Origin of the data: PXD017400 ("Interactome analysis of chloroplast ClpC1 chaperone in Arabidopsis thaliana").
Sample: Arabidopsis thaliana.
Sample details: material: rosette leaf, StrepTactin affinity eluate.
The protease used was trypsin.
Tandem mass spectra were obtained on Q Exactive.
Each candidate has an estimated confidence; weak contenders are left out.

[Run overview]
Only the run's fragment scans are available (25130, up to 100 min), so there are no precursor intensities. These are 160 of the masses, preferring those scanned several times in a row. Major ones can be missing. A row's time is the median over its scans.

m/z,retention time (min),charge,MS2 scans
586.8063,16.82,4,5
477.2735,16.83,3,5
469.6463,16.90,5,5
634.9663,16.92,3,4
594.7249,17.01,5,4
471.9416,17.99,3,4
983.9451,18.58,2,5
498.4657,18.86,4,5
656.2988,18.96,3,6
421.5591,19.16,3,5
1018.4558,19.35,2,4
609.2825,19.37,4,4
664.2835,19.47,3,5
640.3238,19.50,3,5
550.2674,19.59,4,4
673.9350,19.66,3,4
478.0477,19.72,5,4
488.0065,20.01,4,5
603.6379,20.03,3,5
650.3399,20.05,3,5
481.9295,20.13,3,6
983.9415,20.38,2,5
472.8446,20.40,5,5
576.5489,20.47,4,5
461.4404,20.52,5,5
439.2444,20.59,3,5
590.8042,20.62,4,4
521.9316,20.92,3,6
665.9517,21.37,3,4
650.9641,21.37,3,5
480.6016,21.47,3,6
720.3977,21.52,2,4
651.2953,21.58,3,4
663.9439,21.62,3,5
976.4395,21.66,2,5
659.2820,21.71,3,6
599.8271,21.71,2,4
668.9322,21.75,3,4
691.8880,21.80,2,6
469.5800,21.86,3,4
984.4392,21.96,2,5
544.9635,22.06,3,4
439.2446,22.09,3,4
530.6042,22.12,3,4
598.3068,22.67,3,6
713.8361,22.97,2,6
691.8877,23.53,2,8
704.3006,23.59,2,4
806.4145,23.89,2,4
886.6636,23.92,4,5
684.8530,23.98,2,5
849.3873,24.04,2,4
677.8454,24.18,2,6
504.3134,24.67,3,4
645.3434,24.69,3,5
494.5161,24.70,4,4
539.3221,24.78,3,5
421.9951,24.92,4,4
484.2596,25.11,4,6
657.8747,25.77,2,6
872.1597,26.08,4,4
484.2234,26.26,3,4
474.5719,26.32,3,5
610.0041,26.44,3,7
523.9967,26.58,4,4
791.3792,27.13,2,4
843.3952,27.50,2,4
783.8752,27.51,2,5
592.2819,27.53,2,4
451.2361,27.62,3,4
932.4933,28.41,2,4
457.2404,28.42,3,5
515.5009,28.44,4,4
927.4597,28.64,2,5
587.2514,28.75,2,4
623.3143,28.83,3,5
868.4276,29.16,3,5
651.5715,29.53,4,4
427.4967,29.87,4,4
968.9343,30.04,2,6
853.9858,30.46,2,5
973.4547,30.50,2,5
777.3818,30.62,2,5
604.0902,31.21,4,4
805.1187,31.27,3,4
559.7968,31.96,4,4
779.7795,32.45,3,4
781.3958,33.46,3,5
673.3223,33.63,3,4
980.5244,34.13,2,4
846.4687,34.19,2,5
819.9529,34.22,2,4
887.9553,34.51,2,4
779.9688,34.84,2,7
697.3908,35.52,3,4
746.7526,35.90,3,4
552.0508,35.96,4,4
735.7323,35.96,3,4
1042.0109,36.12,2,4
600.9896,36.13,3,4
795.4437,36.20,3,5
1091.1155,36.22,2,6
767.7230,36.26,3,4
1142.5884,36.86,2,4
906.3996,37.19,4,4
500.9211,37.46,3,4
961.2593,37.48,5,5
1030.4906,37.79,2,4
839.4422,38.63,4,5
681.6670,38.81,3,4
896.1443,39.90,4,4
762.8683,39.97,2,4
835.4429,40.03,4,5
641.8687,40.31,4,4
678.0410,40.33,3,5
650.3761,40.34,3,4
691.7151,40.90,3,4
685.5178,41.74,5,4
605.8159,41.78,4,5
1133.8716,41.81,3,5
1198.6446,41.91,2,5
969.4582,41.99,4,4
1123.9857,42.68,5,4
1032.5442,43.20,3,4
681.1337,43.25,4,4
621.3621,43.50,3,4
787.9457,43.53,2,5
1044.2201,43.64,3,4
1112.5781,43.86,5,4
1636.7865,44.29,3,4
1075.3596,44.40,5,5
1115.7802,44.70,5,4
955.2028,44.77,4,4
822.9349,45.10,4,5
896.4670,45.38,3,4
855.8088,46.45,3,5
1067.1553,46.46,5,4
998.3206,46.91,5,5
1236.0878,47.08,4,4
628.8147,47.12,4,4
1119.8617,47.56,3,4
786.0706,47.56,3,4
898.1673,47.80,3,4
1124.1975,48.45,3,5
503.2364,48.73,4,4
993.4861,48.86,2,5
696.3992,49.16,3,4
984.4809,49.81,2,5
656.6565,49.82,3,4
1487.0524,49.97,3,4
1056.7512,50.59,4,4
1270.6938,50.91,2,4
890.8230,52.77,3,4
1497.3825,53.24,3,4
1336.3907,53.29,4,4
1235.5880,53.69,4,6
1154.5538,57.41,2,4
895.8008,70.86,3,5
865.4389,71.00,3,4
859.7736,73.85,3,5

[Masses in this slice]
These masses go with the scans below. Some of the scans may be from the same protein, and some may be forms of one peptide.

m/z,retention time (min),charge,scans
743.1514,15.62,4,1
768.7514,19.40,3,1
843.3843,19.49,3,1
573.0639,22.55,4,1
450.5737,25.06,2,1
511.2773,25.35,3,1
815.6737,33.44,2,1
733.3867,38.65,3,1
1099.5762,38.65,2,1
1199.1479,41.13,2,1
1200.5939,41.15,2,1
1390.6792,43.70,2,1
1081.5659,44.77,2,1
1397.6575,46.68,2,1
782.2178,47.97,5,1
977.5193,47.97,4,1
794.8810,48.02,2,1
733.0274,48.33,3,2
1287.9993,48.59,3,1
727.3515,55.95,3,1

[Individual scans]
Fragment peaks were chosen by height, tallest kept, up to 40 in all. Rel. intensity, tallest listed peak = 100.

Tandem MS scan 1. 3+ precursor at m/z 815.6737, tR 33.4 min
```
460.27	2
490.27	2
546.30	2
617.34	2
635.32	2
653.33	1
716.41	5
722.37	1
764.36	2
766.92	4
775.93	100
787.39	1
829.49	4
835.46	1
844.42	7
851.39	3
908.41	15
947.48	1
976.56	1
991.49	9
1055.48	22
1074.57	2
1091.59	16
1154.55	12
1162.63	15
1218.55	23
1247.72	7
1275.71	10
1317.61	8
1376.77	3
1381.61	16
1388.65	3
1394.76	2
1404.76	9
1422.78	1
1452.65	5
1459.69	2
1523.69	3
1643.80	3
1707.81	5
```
Candidate: no peptide assigned

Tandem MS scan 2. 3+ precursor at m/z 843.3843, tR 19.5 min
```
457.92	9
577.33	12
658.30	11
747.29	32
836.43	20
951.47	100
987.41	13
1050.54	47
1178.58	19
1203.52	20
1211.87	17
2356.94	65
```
Candidate: ANAASDEKEAESM[Oxidation]QVDSTATTVEK, high, 90%
From: 26S proteasome non-ATPase regulatory subunit 1 homolog B (RPN2B, Q9MAT0)
Annotated peaks: 577.33 -> y5, 836.43 -> y8, 951.47 -> y9, 1050.54 -> y10, 1178.58 -> y11, 1203.52 -> b12

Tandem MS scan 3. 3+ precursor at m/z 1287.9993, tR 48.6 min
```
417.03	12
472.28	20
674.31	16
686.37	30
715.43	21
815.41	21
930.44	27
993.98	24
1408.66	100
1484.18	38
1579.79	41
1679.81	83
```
Candidate: IYNKPVPGTTVEEIAGGLTEISAIYESVDEPEEALK, low, 60%
From: Protein KINESIN LIGHT CHAIN-RELATED 1 (KLCR1, O81629), if the peptide is right
Annotated peaks: 686.37 -> y6, 715.43 -> b6, 815.41 -> y7, 930.44 -> y8, 1408.66 -> y12, 1579.79 -> b30-H2O(2+), 1679.81 -> y15

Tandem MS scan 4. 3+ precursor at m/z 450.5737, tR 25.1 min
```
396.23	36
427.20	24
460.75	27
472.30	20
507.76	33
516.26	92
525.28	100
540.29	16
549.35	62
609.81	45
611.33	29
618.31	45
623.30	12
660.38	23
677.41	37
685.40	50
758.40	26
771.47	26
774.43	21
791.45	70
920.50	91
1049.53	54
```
Candidate: LWEENQVFKR selected as M+1, very high, 99%
From: Isoleucine--tRNA ligase, chloroplastic/mitochondrial (OVA2, Q8RXK8)
Annotated peaks: 396.23 -> y6(2+), 460.75 -> y7(2+), 516.26 -> y8-H2O(2+), 525.28 -> y8(2+), 549.35 -> y4, 618.31 -> y9(2+), 660.38 -> y5-NH3, 677.41 -> y5, 774.43 -> y6-NH3, 791.45 -> y6, 920.50 -> y7, 1049.53 -> y8

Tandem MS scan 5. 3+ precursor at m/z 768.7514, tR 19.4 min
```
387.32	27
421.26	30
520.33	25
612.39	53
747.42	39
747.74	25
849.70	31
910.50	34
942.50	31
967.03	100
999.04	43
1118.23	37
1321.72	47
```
Candidate: AHVIVM[Oxidation]GATNRPNSIDPALRR, low, 60%
From: Cell division control protein 48 homolog A (CDC48A, P54609) (or a close relative), if the peptide is right
Annotated peaks: 421.26 -> b4, 520.33 -> b5, 612.39 -> y5, 747.42 -> precursor-CH4SO(3+), 910.50 -> y8-NH3, 942.50 -> y17(2+), 999.04 -> y18(2+)

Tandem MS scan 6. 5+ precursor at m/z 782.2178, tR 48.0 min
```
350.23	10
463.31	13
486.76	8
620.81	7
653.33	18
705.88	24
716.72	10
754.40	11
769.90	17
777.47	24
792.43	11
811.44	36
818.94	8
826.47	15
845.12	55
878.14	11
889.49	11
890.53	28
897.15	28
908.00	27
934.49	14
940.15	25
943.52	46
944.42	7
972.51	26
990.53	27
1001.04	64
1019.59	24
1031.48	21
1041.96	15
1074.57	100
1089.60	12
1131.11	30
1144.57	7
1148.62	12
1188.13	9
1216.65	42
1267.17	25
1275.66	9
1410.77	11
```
Candidate: VHILPVDDTVEGVTGNLFDAYLKPYFLEAYRPVR, high, 90%
From: Cell division control protein 48 homolog A (CDC48A, P54609) (or a close relative)
Annotated peaks: 463.31 -> b4, 486.76 -> b9-H2O(2+), 705.88 -> y11(2+), 716.72 -> y17(3+), 792.43 -> y19(3+), 811.44 -> y20(3+), 826.47 -> y13(2+), 845.12 -> y21(3+), 878.14 -> y22(3+), 897.15 -> y23(3+), 908.00 -> y14(2+), 940.15 -> y24(3+), 943.52 -> y15(2+), 972.51 -> b9-H2O, 990.53 -> b9, 1001.04 -> y16(2+), 1074.57 -> y17(2+), 1089.60 -> b10, 1131.11 -> y18(2+), 1188.13 -> y19(2+), 1216.65 -> y20(2+), 1267.17 -> y21(2+), 1275.66 -> b12, 1410.77 -> y11

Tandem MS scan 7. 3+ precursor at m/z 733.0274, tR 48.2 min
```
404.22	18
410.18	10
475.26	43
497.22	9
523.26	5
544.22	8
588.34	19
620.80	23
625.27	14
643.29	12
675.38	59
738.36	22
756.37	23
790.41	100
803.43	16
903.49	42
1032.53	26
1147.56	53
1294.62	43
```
Candidate: QSAPC[Carbamidomethyl]VLFFDELDSIATQR, very high, 99%
From: Cell division control protein 48 homolog A (CDC48A, P54609) (or a close relative)
Annotated peaks: 404.22 -> y3, 475.26 -> y4, 523.26 -> int. LFFD, 544.22 -> b5, 588.34 -> y5, 625.27 -> b6-H2O, 643.29 -> b6, 675.38 -> y6, 738.36 -> b7-H2O, 756.37 -> b7, 790.41 -> y7, 903.49 -> y8, 1032.53 -> y9, 1147.56 -> y10, 1294.62 -> y11

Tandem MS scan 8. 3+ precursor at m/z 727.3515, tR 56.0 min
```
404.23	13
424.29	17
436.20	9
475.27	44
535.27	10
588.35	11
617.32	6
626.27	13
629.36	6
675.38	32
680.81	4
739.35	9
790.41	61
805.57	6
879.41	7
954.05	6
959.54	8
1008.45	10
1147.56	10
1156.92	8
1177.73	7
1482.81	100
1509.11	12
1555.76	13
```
Relative to scan 7, this peptide measures about 17.03 Da lighter. Shared peaks include that scan's y3, y4, y5, y6, y7 and y10. Moved by the same mass: that scan's b6 to 626.27, b7 to 739.35.
Candidate: [Gln->pyro-Glu]-QSAPC[Carbamidomethyl]VLFFDELDSIATQR, high, 90%
From: Cell division control protein 48 homolog A (CDC48A, P54609) (or a close relative)
Annotated peaks: 404.23 -> y3, 475.27 -> y4, 588.35 -> y5, 617.32 -> int. PC[Carbamidomethyl]VLF, 626.27 -> b6, 675.38 -> y6, 739.35 -> b7, 790.41 -> y7, 1147.56 -> y10

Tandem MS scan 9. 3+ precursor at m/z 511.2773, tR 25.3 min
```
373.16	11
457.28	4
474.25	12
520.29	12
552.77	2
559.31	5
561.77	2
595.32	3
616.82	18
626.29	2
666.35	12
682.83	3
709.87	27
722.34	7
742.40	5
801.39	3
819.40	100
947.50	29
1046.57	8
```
Candidate: ISVDAVKPSDTFPR, very high, 99%
From: Glycine dehydrogenase (decarboxylating) 1, mitochondrial (GLDP1, Q94B78)
Annotated peaks: 474.25 -> y8(2+), 520.29 -> y4, 559.31 -> y10(2+), 616.82 -> y11(2+), 666.35 -> y12(2+), 709.87 -> y13(2+), 801.39 -> y7-H2O, 819.40 -> y7, 947.50 -> y8, 1046.57 -> y9

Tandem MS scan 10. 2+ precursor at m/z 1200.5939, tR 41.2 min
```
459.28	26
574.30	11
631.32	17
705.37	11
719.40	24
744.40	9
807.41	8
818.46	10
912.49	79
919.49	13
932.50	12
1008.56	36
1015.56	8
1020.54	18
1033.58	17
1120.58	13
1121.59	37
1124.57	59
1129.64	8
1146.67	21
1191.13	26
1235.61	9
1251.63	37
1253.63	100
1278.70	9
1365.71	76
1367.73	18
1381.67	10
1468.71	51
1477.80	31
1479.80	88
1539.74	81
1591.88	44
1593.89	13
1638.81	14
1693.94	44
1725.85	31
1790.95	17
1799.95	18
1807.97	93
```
Candidate: LGFDLESVASQEPDPALGN[Deamidated]GGLGR, very high, 98%
From: Alpha-glucan phosphorylase 1 (PHS1, Q9LIB2)
Annotated peaks: 459.28 -> y5, 574.30 -> y6, 631.32 -> y7, 744.40 -> y8, 912.49 -> y10, 1124.57 -> y12, 1235.61 -> y13-H2O, 1253.63 -> y13, 1381.67 -> y14, 1468.71 -> y15, 1539.74 -> y16, 1638.81 -> y17, 1725.85 -> y18

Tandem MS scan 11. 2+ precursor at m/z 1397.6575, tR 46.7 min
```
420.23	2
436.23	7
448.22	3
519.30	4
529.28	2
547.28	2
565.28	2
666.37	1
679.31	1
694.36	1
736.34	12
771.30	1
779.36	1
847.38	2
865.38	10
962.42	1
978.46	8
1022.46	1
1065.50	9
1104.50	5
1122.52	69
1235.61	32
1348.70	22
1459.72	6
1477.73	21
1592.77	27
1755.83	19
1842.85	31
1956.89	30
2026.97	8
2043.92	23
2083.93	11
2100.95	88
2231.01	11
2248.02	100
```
Candidate: FVGSGVFGSNSYDELIGSLEGNEGFGR, very high, 99%
From: Alpha-glucan phosphorylase 1 (PHS1, Q9LIB2)
Annotated peaks: 420.23 -> a5, 436.23 -> y4, 448.22 -> b5, 529.28 -> b6-H2O, 547.28 -> b6, 565.28 -> y5, 679.31 -> y6, 694.36 -> b7, 736.34 -> y7, 847.38 -> y8-H2O, 865.38 -> y8, 978.46 -> y9, 1022.46 -> y19(2+), 1065.50 -> y10, 1104.50 -> y11-H2O, 1122.52 -> y11, 1235.61 -> y12, 1348.70 -> y13, 1459.72 -> y14-H2O, 1477.73 -> y14, 1592.77 -> y15, 1755.83 -> y16, 1842.85 -> y17, 1956.89 -> y18, 2043.92 -> y19, 2083.93 -> y20-NH3, 2100.95 -> y20, 2231.01 -> y21-NH3, 2248.02 -> y21

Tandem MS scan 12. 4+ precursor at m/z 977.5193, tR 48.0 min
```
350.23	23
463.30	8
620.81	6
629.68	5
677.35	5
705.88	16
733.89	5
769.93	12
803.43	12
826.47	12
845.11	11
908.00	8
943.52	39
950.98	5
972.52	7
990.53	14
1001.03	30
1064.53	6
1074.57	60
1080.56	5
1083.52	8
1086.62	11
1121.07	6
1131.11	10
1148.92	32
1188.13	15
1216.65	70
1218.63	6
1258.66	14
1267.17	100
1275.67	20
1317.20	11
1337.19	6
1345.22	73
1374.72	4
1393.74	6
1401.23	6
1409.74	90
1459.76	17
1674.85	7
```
The same neutral mass as scan 6, at another charge and at about the same time. Shared peaks include that scan's y15(2+), y16(2+), y17(2+), y18(2+), y19(2+), y20(2+), y21(2+) and y21(3+).
Candidate: VHILPVDDTVEGVTGNLFDAYLKPYFLEAYRPVR, high, 90%
From: Cell division control protein 48 homolog A (CDC48A, P54609) (or a close relative)
Annotated peaks: 463.30 -> b4, 705.88 -> y11(2+), 769.93 -> y12(2+), 826.47 -> y13(2+), 845.11 -> y21(3+), 908.00 -> y14(2+), 943.52 -> y15(2+), 972.52 -> b9-H2O, 990.53 -> b9, 1001.03 -> y16(2+), 1074.57 -> y17(2+), 1131.11 -> y18(2+), 1148.92 -> y30(3+), 1188.13 -> y19(2+), 1216.65 -> y20(2+), 1218.63 -> b11, 1258.66 -> y21-NH3(2+), 1267.17 -> y21(2+), 1275.67 -> b12, 1345.22 -> y23(2+), 1374.72 -> b13, 1393.74 -> y11-NH3, 1401.23 -> y24-NH3(2+), 1409.74 -> y24(2+)

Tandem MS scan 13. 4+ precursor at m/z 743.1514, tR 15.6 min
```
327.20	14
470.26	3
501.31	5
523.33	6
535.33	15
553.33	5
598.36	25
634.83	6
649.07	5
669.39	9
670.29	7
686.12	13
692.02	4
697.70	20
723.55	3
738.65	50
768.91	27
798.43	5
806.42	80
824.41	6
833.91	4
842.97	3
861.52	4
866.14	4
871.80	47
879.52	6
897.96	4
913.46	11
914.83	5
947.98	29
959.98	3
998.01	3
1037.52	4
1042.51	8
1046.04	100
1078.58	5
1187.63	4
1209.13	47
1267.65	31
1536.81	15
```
Candidate: EVKPVPTKPVTQEPTAPKEDEAPPKEK, high, 90%
From: Protein TIC 62, chloroplastic (TIC62, Q8H0U5)
Annotated peaks: 501.31 -> y4, 523.33 -> int. PVPTK, 535.33 -> b5-H2O, 553.33 -> b5, 598.36 -> y5, 669.39 -> y6, 697.70 -> y19(3+), 738.65 -> precursor-H2O(4+), 768.91 -> y14(2+), 798.43 -> y7, 806.42 -> y22(3+), 824.41 -> y15-H2O(2+), 842.97 -> b16-H2O(2+), 861.52 -> b8-H2O, 871.80 -> y24(3+), 879.52 -> b8, 913.46 -> y8, 947.98 -> y17(2+), 1037.52 -> y19-NH3(2+), 1042.51 -> y9, 1046.04 -> y19(2+), 1209.13 -> y22(2+), 1267.65 -> y11, 1536.81 -> y14

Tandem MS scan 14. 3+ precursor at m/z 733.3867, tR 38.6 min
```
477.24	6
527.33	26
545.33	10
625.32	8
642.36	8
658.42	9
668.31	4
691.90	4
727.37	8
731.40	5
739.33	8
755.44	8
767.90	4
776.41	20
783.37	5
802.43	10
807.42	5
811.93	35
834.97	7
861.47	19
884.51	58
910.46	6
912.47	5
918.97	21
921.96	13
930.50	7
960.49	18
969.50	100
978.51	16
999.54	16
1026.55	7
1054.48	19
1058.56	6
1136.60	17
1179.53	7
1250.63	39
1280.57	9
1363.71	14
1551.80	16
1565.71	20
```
Candidate: FITDVASTINHDPEIGDLLK, very high, 99%
From: Alpha-glucan phosphorylase 1 (PHS1, Q9LIB2)
Annotated peaks: 477.24 -> b4, 545.33 -> y5, 625.32 -> int. PEIGDL, 658.42 -> y6, 727.37 -> precursor-H2O(3+), 767.90 -> y14-NH3(2+), 776.41 -> y14(2+), 811.93 -> y15(2+), 861.47 -> y16(2+), 884.51 -> y8, 910.46 -> y17-NH3(2+), 918.97 -> y17(2+), 930.50 -> b9-H2O, 960.49 -> y18-H2O(2+), 969.50 -> y18(2+), 999.54 -> y9, 1136.60 -> y10, 1250.63 -> y11, 1363.71 -> y12, 1551.80 -> y14

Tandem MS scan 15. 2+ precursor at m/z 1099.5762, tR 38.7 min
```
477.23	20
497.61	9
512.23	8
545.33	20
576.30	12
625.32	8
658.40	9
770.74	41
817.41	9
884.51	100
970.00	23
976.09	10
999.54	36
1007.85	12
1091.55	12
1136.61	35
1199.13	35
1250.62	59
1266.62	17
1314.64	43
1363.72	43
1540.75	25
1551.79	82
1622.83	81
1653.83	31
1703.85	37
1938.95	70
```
The same neutral mass as scan 14, in a different charge state and at about the same time. The peaks in common include scan 14's y5, y6, y8, y9, y10, y11, y12 and y14.
Candidate: FITDVASTINHDPEIGDLLK, very high, 99%
From: Alpha-glucan phosphorylase 1 (PHS1, Q9LIB2)
Annotated peaks: 477.23 -> b4, 512.23 -> int. PEIGD, 545.33 -> y5, 576.30 -> b5, 625.32 -> int. PEIGDL, 658.40 -> y6, 817.41 -> b8-H2O, 884.51 -> y8, 999.54 -> y9, 1136.61 -> y10, 1250.62 -> y11, 1314.64 -> b12, 1363.72 -> y12, 1540.75 -> b14, 1551.79 -> y14, 1622.83 -> y15, 1653.83 -> b15, 1938.95 -> b18

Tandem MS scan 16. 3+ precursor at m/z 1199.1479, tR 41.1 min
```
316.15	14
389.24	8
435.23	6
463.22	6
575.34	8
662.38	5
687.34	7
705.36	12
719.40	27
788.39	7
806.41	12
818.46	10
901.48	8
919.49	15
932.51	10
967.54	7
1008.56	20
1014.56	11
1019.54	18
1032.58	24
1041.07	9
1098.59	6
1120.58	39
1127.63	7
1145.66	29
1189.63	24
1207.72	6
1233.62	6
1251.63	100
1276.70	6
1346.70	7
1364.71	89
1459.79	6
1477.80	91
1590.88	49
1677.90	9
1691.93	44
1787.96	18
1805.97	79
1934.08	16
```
Candidate: unidentified
Part of the spectrum fits: TVDFKNTLLIMTSNVGSSVIEK, 2+, precursor 1198.64. Ions: 316.15 -> b3, 389.24 -> y3, 463.22 -> b4, 575.34 -> y5, 705.36 -> b6, 719.40 -> y7, 806.41 -> b7, 818.46 -> y8, 919.49 -> b8, 1019.54 -> y10, 1032.58 -> b9, 1120.58 -> y11, 1145.66 -> b10, 1251.63 -> y12, 1276.70 -> b11, 1364.71 -> y13, 1477.80 -> y14, 1590.88 -> y15, 1677.90 -> b15, 1691.93 -> y16, 1805.97 -> y17

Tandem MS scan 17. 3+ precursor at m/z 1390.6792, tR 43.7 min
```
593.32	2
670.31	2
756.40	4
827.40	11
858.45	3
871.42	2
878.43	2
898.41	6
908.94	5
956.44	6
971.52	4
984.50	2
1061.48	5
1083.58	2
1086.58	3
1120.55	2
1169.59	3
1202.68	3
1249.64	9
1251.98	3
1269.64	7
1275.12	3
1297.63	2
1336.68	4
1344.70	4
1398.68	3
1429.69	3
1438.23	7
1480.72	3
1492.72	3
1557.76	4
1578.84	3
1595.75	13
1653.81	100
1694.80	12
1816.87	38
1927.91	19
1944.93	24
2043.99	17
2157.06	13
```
Candidate: VVTSDLKDIDYSSGDVC[Carbamidomethyl]GVLVQYPGTEGEVLDYAEFVK selected as M+3, very high, 99%
From: Glycine dehydrogenase (decarboxylating) 1, mitochondrial (GLDP1, Q94B78)
Annotated peaks: 593.32 -> y5, 756.40 -> y6, 827.40 -> y15(2+), 858.45 -> b8, 871.42 -> y7, 908.94 -> y16(2+), 956.44 -> b18(2+), 971.52 -> b9, 984.50 -> y8, 1083.58 -> y9, 1086.58 -> b10, 1249.64 -> b11, 1269.64 -> y11, 1297.63 -> b24-NH3(2+), 1336.68 -> b12, 1398.68 -> y12, 1480.72 -> b14, 1595.75 -> b15, 1653.81 -> y15, 1694.80 -> b16, 1816.87 -> y16, 1927.91 -> y17-NH3, 1944.93 -> y17, 2043.99 -> y18, 2157.06 -> y19

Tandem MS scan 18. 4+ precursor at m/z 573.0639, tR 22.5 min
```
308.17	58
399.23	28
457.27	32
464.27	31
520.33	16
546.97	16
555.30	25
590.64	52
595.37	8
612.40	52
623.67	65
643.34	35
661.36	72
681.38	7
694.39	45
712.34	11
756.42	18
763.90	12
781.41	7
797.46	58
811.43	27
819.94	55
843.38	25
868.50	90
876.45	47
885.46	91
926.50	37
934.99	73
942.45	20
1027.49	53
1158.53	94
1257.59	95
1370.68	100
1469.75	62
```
Candidate: AHVIVMGATNRPN[Deamidated]SIDPALRR, low, 45% or AHVIVMGATN[Deamidated]RPNSIDPALRR, low, 40%
These differ only in where the modification sits.
From: Cell division control protein 48 homolog A (CDC48A, P54609) (or a close relative)
Annotated peaks (best match): 308.17 -> b3, 464.27 -> y8(2+), 520.33 -> b5, 546.97 -> y15(3+), 555.30 -> y20(4+), 590.64 -> y16(3+), 595.37 -> y5-NH3, 612.40 -> y5, 623.67 -> y17(3+), 661.36 -> y18(3+), 694.39 -> y19(3+), 811.43 -> y15-NH3(2+), 819.94 -> y15(2+), 876.45 -> y16-H2O(2+), 885.46 -> y16(2+), 934.99 -> y17(2+)

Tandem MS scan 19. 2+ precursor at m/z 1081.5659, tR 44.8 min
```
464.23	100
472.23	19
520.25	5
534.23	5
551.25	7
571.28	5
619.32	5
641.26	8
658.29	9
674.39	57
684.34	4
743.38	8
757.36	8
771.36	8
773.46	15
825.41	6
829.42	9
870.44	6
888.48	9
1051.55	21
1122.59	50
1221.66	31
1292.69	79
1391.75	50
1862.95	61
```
Candidate: WIGGEDIVAVAYDVPIPGYK, very high, 99%
From: Alpha-glucan phosphorylase 1 (PHS1, Q9LIB2)
Annotated peaks: 658.29 -> b6, 674.39 -> y6, 743.38 -> a7, 771.36 -> b7, 773.46 -> y7, 870.44 -> b8, 888.48 -> y8, 1051.55 -> y9, 1122.59 -> y10, 1221.66 -> y11, 1292.69 -> y12, 1391.75 -> y13, 1862.95 -> y18

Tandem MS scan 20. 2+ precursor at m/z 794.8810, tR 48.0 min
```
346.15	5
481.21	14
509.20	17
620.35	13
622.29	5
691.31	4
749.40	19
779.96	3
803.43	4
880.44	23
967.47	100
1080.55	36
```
Candidate: [Gln->pyro-Glu]-QAYYLSMEFLQGR, high, 90%
From: Alpha-glucan phosphorylase 1 (PHS1, Q9LIB2)
Annotated peaks: 481.21 -> a4, 509.20 -> b4, 620.35 -> y5, 622.29 -> b5, 691.31 -> b6-H2O, 749.40 -> y6, 880.44 -> y7, 967.47 -> y8, 1080.55 -> y9

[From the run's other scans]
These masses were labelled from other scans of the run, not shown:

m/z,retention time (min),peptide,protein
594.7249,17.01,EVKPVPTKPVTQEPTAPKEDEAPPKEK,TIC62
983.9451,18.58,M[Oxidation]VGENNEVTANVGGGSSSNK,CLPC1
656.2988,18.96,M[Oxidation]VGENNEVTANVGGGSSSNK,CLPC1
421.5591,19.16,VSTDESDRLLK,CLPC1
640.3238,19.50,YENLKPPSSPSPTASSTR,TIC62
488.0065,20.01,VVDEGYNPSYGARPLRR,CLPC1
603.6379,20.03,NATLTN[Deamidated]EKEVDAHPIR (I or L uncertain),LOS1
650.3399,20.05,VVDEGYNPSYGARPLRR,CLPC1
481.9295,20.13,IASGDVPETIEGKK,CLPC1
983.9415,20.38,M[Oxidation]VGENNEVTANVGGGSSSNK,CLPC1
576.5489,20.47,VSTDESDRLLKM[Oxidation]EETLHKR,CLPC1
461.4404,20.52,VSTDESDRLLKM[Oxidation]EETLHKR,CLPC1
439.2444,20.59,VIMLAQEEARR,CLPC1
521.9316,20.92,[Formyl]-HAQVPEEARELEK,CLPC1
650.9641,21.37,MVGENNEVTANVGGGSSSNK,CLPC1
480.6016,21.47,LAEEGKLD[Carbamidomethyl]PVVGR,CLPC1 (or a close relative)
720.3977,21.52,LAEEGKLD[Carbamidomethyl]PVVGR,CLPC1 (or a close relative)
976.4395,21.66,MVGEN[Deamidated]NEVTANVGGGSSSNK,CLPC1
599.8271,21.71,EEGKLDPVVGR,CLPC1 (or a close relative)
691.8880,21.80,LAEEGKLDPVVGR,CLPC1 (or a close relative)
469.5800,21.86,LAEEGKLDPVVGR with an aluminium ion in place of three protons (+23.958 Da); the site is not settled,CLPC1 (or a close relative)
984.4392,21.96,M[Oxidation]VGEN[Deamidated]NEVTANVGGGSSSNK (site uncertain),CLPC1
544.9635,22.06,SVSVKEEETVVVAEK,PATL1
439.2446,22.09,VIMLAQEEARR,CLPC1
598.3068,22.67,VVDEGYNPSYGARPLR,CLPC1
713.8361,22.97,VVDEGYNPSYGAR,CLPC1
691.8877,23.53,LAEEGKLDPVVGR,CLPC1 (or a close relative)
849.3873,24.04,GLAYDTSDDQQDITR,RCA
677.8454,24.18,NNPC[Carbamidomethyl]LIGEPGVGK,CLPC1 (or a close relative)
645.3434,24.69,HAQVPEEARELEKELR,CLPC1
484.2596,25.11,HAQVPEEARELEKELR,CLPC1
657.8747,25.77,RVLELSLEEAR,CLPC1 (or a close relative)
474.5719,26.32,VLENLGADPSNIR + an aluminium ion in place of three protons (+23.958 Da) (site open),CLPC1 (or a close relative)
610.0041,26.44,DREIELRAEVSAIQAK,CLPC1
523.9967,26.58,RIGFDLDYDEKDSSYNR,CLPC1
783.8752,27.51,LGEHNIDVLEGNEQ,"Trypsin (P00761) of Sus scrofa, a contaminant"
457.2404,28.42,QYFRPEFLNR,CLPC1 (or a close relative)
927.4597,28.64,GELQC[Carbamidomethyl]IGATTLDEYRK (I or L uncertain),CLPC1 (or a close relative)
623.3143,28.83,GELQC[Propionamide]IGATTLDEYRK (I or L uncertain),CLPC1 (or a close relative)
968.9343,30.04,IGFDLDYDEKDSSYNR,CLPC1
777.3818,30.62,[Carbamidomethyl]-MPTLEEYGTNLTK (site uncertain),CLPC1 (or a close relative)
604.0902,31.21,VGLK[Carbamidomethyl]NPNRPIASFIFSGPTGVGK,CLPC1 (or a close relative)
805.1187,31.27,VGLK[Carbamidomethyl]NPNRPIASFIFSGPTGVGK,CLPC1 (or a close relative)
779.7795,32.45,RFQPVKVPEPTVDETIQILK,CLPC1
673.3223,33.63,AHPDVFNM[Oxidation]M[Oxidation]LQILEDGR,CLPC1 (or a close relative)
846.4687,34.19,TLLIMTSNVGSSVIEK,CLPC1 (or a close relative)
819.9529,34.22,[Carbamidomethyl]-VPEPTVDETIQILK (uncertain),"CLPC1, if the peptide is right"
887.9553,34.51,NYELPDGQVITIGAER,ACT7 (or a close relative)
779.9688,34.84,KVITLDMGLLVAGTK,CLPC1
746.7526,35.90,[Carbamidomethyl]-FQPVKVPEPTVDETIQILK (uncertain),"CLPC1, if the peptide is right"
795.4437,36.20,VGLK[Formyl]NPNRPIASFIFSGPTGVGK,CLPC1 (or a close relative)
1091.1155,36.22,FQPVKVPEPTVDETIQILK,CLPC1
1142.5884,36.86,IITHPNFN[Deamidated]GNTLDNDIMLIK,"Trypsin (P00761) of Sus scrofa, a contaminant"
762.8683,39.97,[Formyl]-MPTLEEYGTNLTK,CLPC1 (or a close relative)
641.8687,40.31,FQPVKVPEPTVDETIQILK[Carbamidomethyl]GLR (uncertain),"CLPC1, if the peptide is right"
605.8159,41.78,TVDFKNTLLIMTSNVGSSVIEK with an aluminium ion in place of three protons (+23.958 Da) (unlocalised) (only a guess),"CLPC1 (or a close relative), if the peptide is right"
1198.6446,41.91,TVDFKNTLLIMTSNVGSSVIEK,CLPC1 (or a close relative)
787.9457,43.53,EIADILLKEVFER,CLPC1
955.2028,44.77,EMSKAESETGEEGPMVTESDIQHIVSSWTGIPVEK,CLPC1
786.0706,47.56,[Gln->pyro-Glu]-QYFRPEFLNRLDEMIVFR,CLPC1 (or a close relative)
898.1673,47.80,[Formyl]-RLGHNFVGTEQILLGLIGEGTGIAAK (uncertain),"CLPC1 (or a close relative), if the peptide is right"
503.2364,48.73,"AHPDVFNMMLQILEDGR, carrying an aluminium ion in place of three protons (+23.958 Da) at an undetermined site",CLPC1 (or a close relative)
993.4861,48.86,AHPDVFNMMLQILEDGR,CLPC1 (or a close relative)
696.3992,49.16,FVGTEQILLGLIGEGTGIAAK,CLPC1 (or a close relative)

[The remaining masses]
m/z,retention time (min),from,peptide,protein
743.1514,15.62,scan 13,EVKPVPTKPVTQEPTAPKEDEAPPKEK,TIC62
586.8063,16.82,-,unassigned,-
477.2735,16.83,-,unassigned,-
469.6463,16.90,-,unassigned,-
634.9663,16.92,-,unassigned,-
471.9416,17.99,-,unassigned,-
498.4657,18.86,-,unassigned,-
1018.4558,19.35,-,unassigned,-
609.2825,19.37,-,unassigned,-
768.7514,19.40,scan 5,AHVIVM[Oxidation]GATNRPNSIDPALRR (uncertain),"CDC48A (or a close relative), if the peptide is right"
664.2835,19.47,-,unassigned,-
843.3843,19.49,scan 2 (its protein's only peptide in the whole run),ANAASDEKEAESM[Oxidation]QVDSTATTVEK,RPN2B (rests on one peptide)
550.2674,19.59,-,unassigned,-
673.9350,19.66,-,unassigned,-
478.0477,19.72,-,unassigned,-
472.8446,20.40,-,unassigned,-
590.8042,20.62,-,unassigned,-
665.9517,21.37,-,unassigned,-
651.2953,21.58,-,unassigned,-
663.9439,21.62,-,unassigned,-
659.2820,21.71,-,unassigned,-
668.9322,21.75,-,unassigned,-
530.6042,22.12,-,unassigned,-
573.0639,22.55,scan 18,AHVIVMGATNRPN[Deamidated]SIDPALRR (site uncertain),CDC48A (or a close relative)
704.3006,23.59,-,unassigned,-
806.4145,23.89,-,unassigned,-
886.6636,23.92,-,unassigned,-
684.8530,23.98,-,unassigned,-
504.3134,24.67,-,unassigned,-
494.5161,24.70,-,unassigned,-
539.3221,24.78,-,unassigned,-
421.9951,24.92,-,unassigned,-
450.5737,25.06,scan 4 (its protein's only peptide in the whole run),LWEENQVFKR selected as M+1,OVA2 (rests on one peptide)
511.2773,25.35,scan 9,ISVDAVKPSDTFPR,GLDP1
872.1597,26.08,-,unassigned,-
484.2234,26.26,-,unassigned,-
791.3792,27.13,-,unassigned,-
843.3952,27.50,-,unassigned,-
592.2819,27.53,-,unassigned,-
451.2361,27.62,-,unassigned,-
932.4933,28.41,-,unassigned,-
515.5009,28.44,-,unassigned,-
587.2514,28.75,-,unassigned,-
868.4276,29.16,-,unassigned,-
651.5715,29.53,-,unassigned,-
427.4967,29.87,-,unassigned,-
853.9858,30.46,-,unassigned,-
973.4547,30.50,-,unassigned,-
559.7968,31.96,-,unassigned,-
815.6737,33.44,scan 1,unassigned,-
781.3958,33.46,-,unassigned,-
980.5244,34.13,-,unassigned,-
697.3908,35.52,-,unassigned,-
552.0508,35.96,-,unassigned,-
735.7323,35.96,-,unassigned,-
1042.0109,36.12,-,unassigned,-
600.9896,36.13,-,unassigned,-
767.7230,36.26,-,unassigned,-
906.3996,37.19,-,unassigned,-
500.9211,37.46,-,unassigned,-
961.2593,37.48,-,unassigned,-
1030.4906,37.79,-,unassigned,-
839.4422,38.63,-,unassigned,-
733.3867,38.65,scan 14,FITDVASTINHDPEIGDLLK,PHS1
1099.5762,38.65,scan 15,FITDVASTINHDPEIGDLLK,PHS1
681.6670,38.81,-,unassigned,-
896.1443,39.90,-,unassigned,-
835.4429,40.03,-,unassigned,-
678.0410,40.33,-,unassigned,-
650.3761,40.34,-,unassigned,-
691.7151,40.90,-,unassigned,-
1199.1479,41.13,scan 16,unassigned,-
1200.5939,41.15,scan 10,LGFDLESVASQEPDPALGN[Deamidated]GGLGR,PHS1
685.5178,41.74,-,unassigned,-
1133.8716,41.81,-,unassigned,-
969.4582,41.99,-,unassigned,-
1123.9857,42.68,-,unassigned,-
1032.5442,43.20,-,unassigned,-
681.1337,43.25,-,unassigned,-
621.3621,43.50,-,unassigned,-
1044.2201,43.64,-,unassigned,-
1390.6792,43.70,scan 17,VVTSDLKDIDYSSGDVC[Carbamidomethyl]GVLVQYPGTEGEVLDYAEFVK selected as M+3,GLDP1
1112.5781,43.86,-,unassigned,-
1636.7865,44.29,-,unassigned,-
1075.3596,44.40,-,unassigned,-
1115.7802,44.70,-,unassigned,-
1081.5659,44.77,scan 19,WIGGEDIVAVAYDVPIPGYK,PHS1
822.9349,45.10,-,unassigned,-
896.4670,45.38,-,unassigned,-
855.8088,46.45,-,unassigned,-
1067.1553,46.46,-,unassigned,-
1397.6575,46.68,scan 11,FVGSGVFGSNSYDELIGSLEGNEGFGR,PHS1
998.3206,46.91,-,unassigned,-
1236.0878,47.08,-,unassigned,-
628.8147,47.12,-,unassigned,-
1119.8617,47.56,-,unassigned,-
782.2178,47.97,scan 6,VHILPVDDTVEGVTGNLFDAYLKPYFLEAYRPVR,CDC48A (or a close relative)
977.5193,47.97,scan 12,VHILPVDDTVEGVTGNLFDAYLKPYFLEAYRPVR,CDC48A (or a close relative)
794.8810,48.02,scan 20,[Gln->pyro-Glu]-QAYYLSMEFLQGR,PHS1
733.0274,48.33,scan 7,QSAPC[Carbamidomethyl]VLFFDELDSIATQR,CDC48A (or a close relative)
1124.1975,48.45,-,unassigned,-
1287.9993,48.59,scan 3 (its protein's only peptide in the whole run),IYNKPVPGTTVEEIAGGLTEISAIYESVDEPEEALK (uncertain),"KLCR1, if the peptide is right (rests on one peptide)"
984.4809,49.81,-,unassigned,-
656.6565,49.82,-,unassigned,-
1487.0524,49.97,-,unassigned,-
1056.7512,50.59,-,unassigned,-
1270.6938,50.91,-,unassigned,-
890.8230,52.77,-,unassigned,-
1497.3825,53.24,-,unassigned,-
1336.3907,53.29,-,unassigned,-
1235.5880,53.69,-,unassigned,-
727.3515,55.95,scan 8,[Gln->pyro-Glu]-QSAPC[Carbamidomethyl]VLFFDELDSIATQR,CDC48A (or a close relative)
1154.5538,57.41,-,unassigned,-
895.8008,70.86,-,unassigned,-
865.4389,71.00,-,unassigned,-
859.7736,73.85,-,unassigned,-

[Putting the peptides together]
- Scans 6, 7, 8, 12 and 18: 3 peptides of Cell division control protein 48 homolog A (CDC48A, P54609). These scans cover residues 118-151, 342-362 and 571-589 of its 809 residues. Each could also come from a close relative. Scan 5 may belong here too.
- Scans 9 and 17: 2 peptides of Glycine dehydrogenase (decarboxylating) 1, mitochondrial (GLDP1, Q94B78). These scans cover residues 68-81 and 264-301 of its 1037 residues.
- Scans 10, 11, 14, 15, 19 and 20: 5 peptides of Alpha-glucan phosphorylase 1 (PHS1, Q9LIB2). These scans cover residues 150-162, 184-207, 285-304, 750-769 and 870-896 of its 962 residues.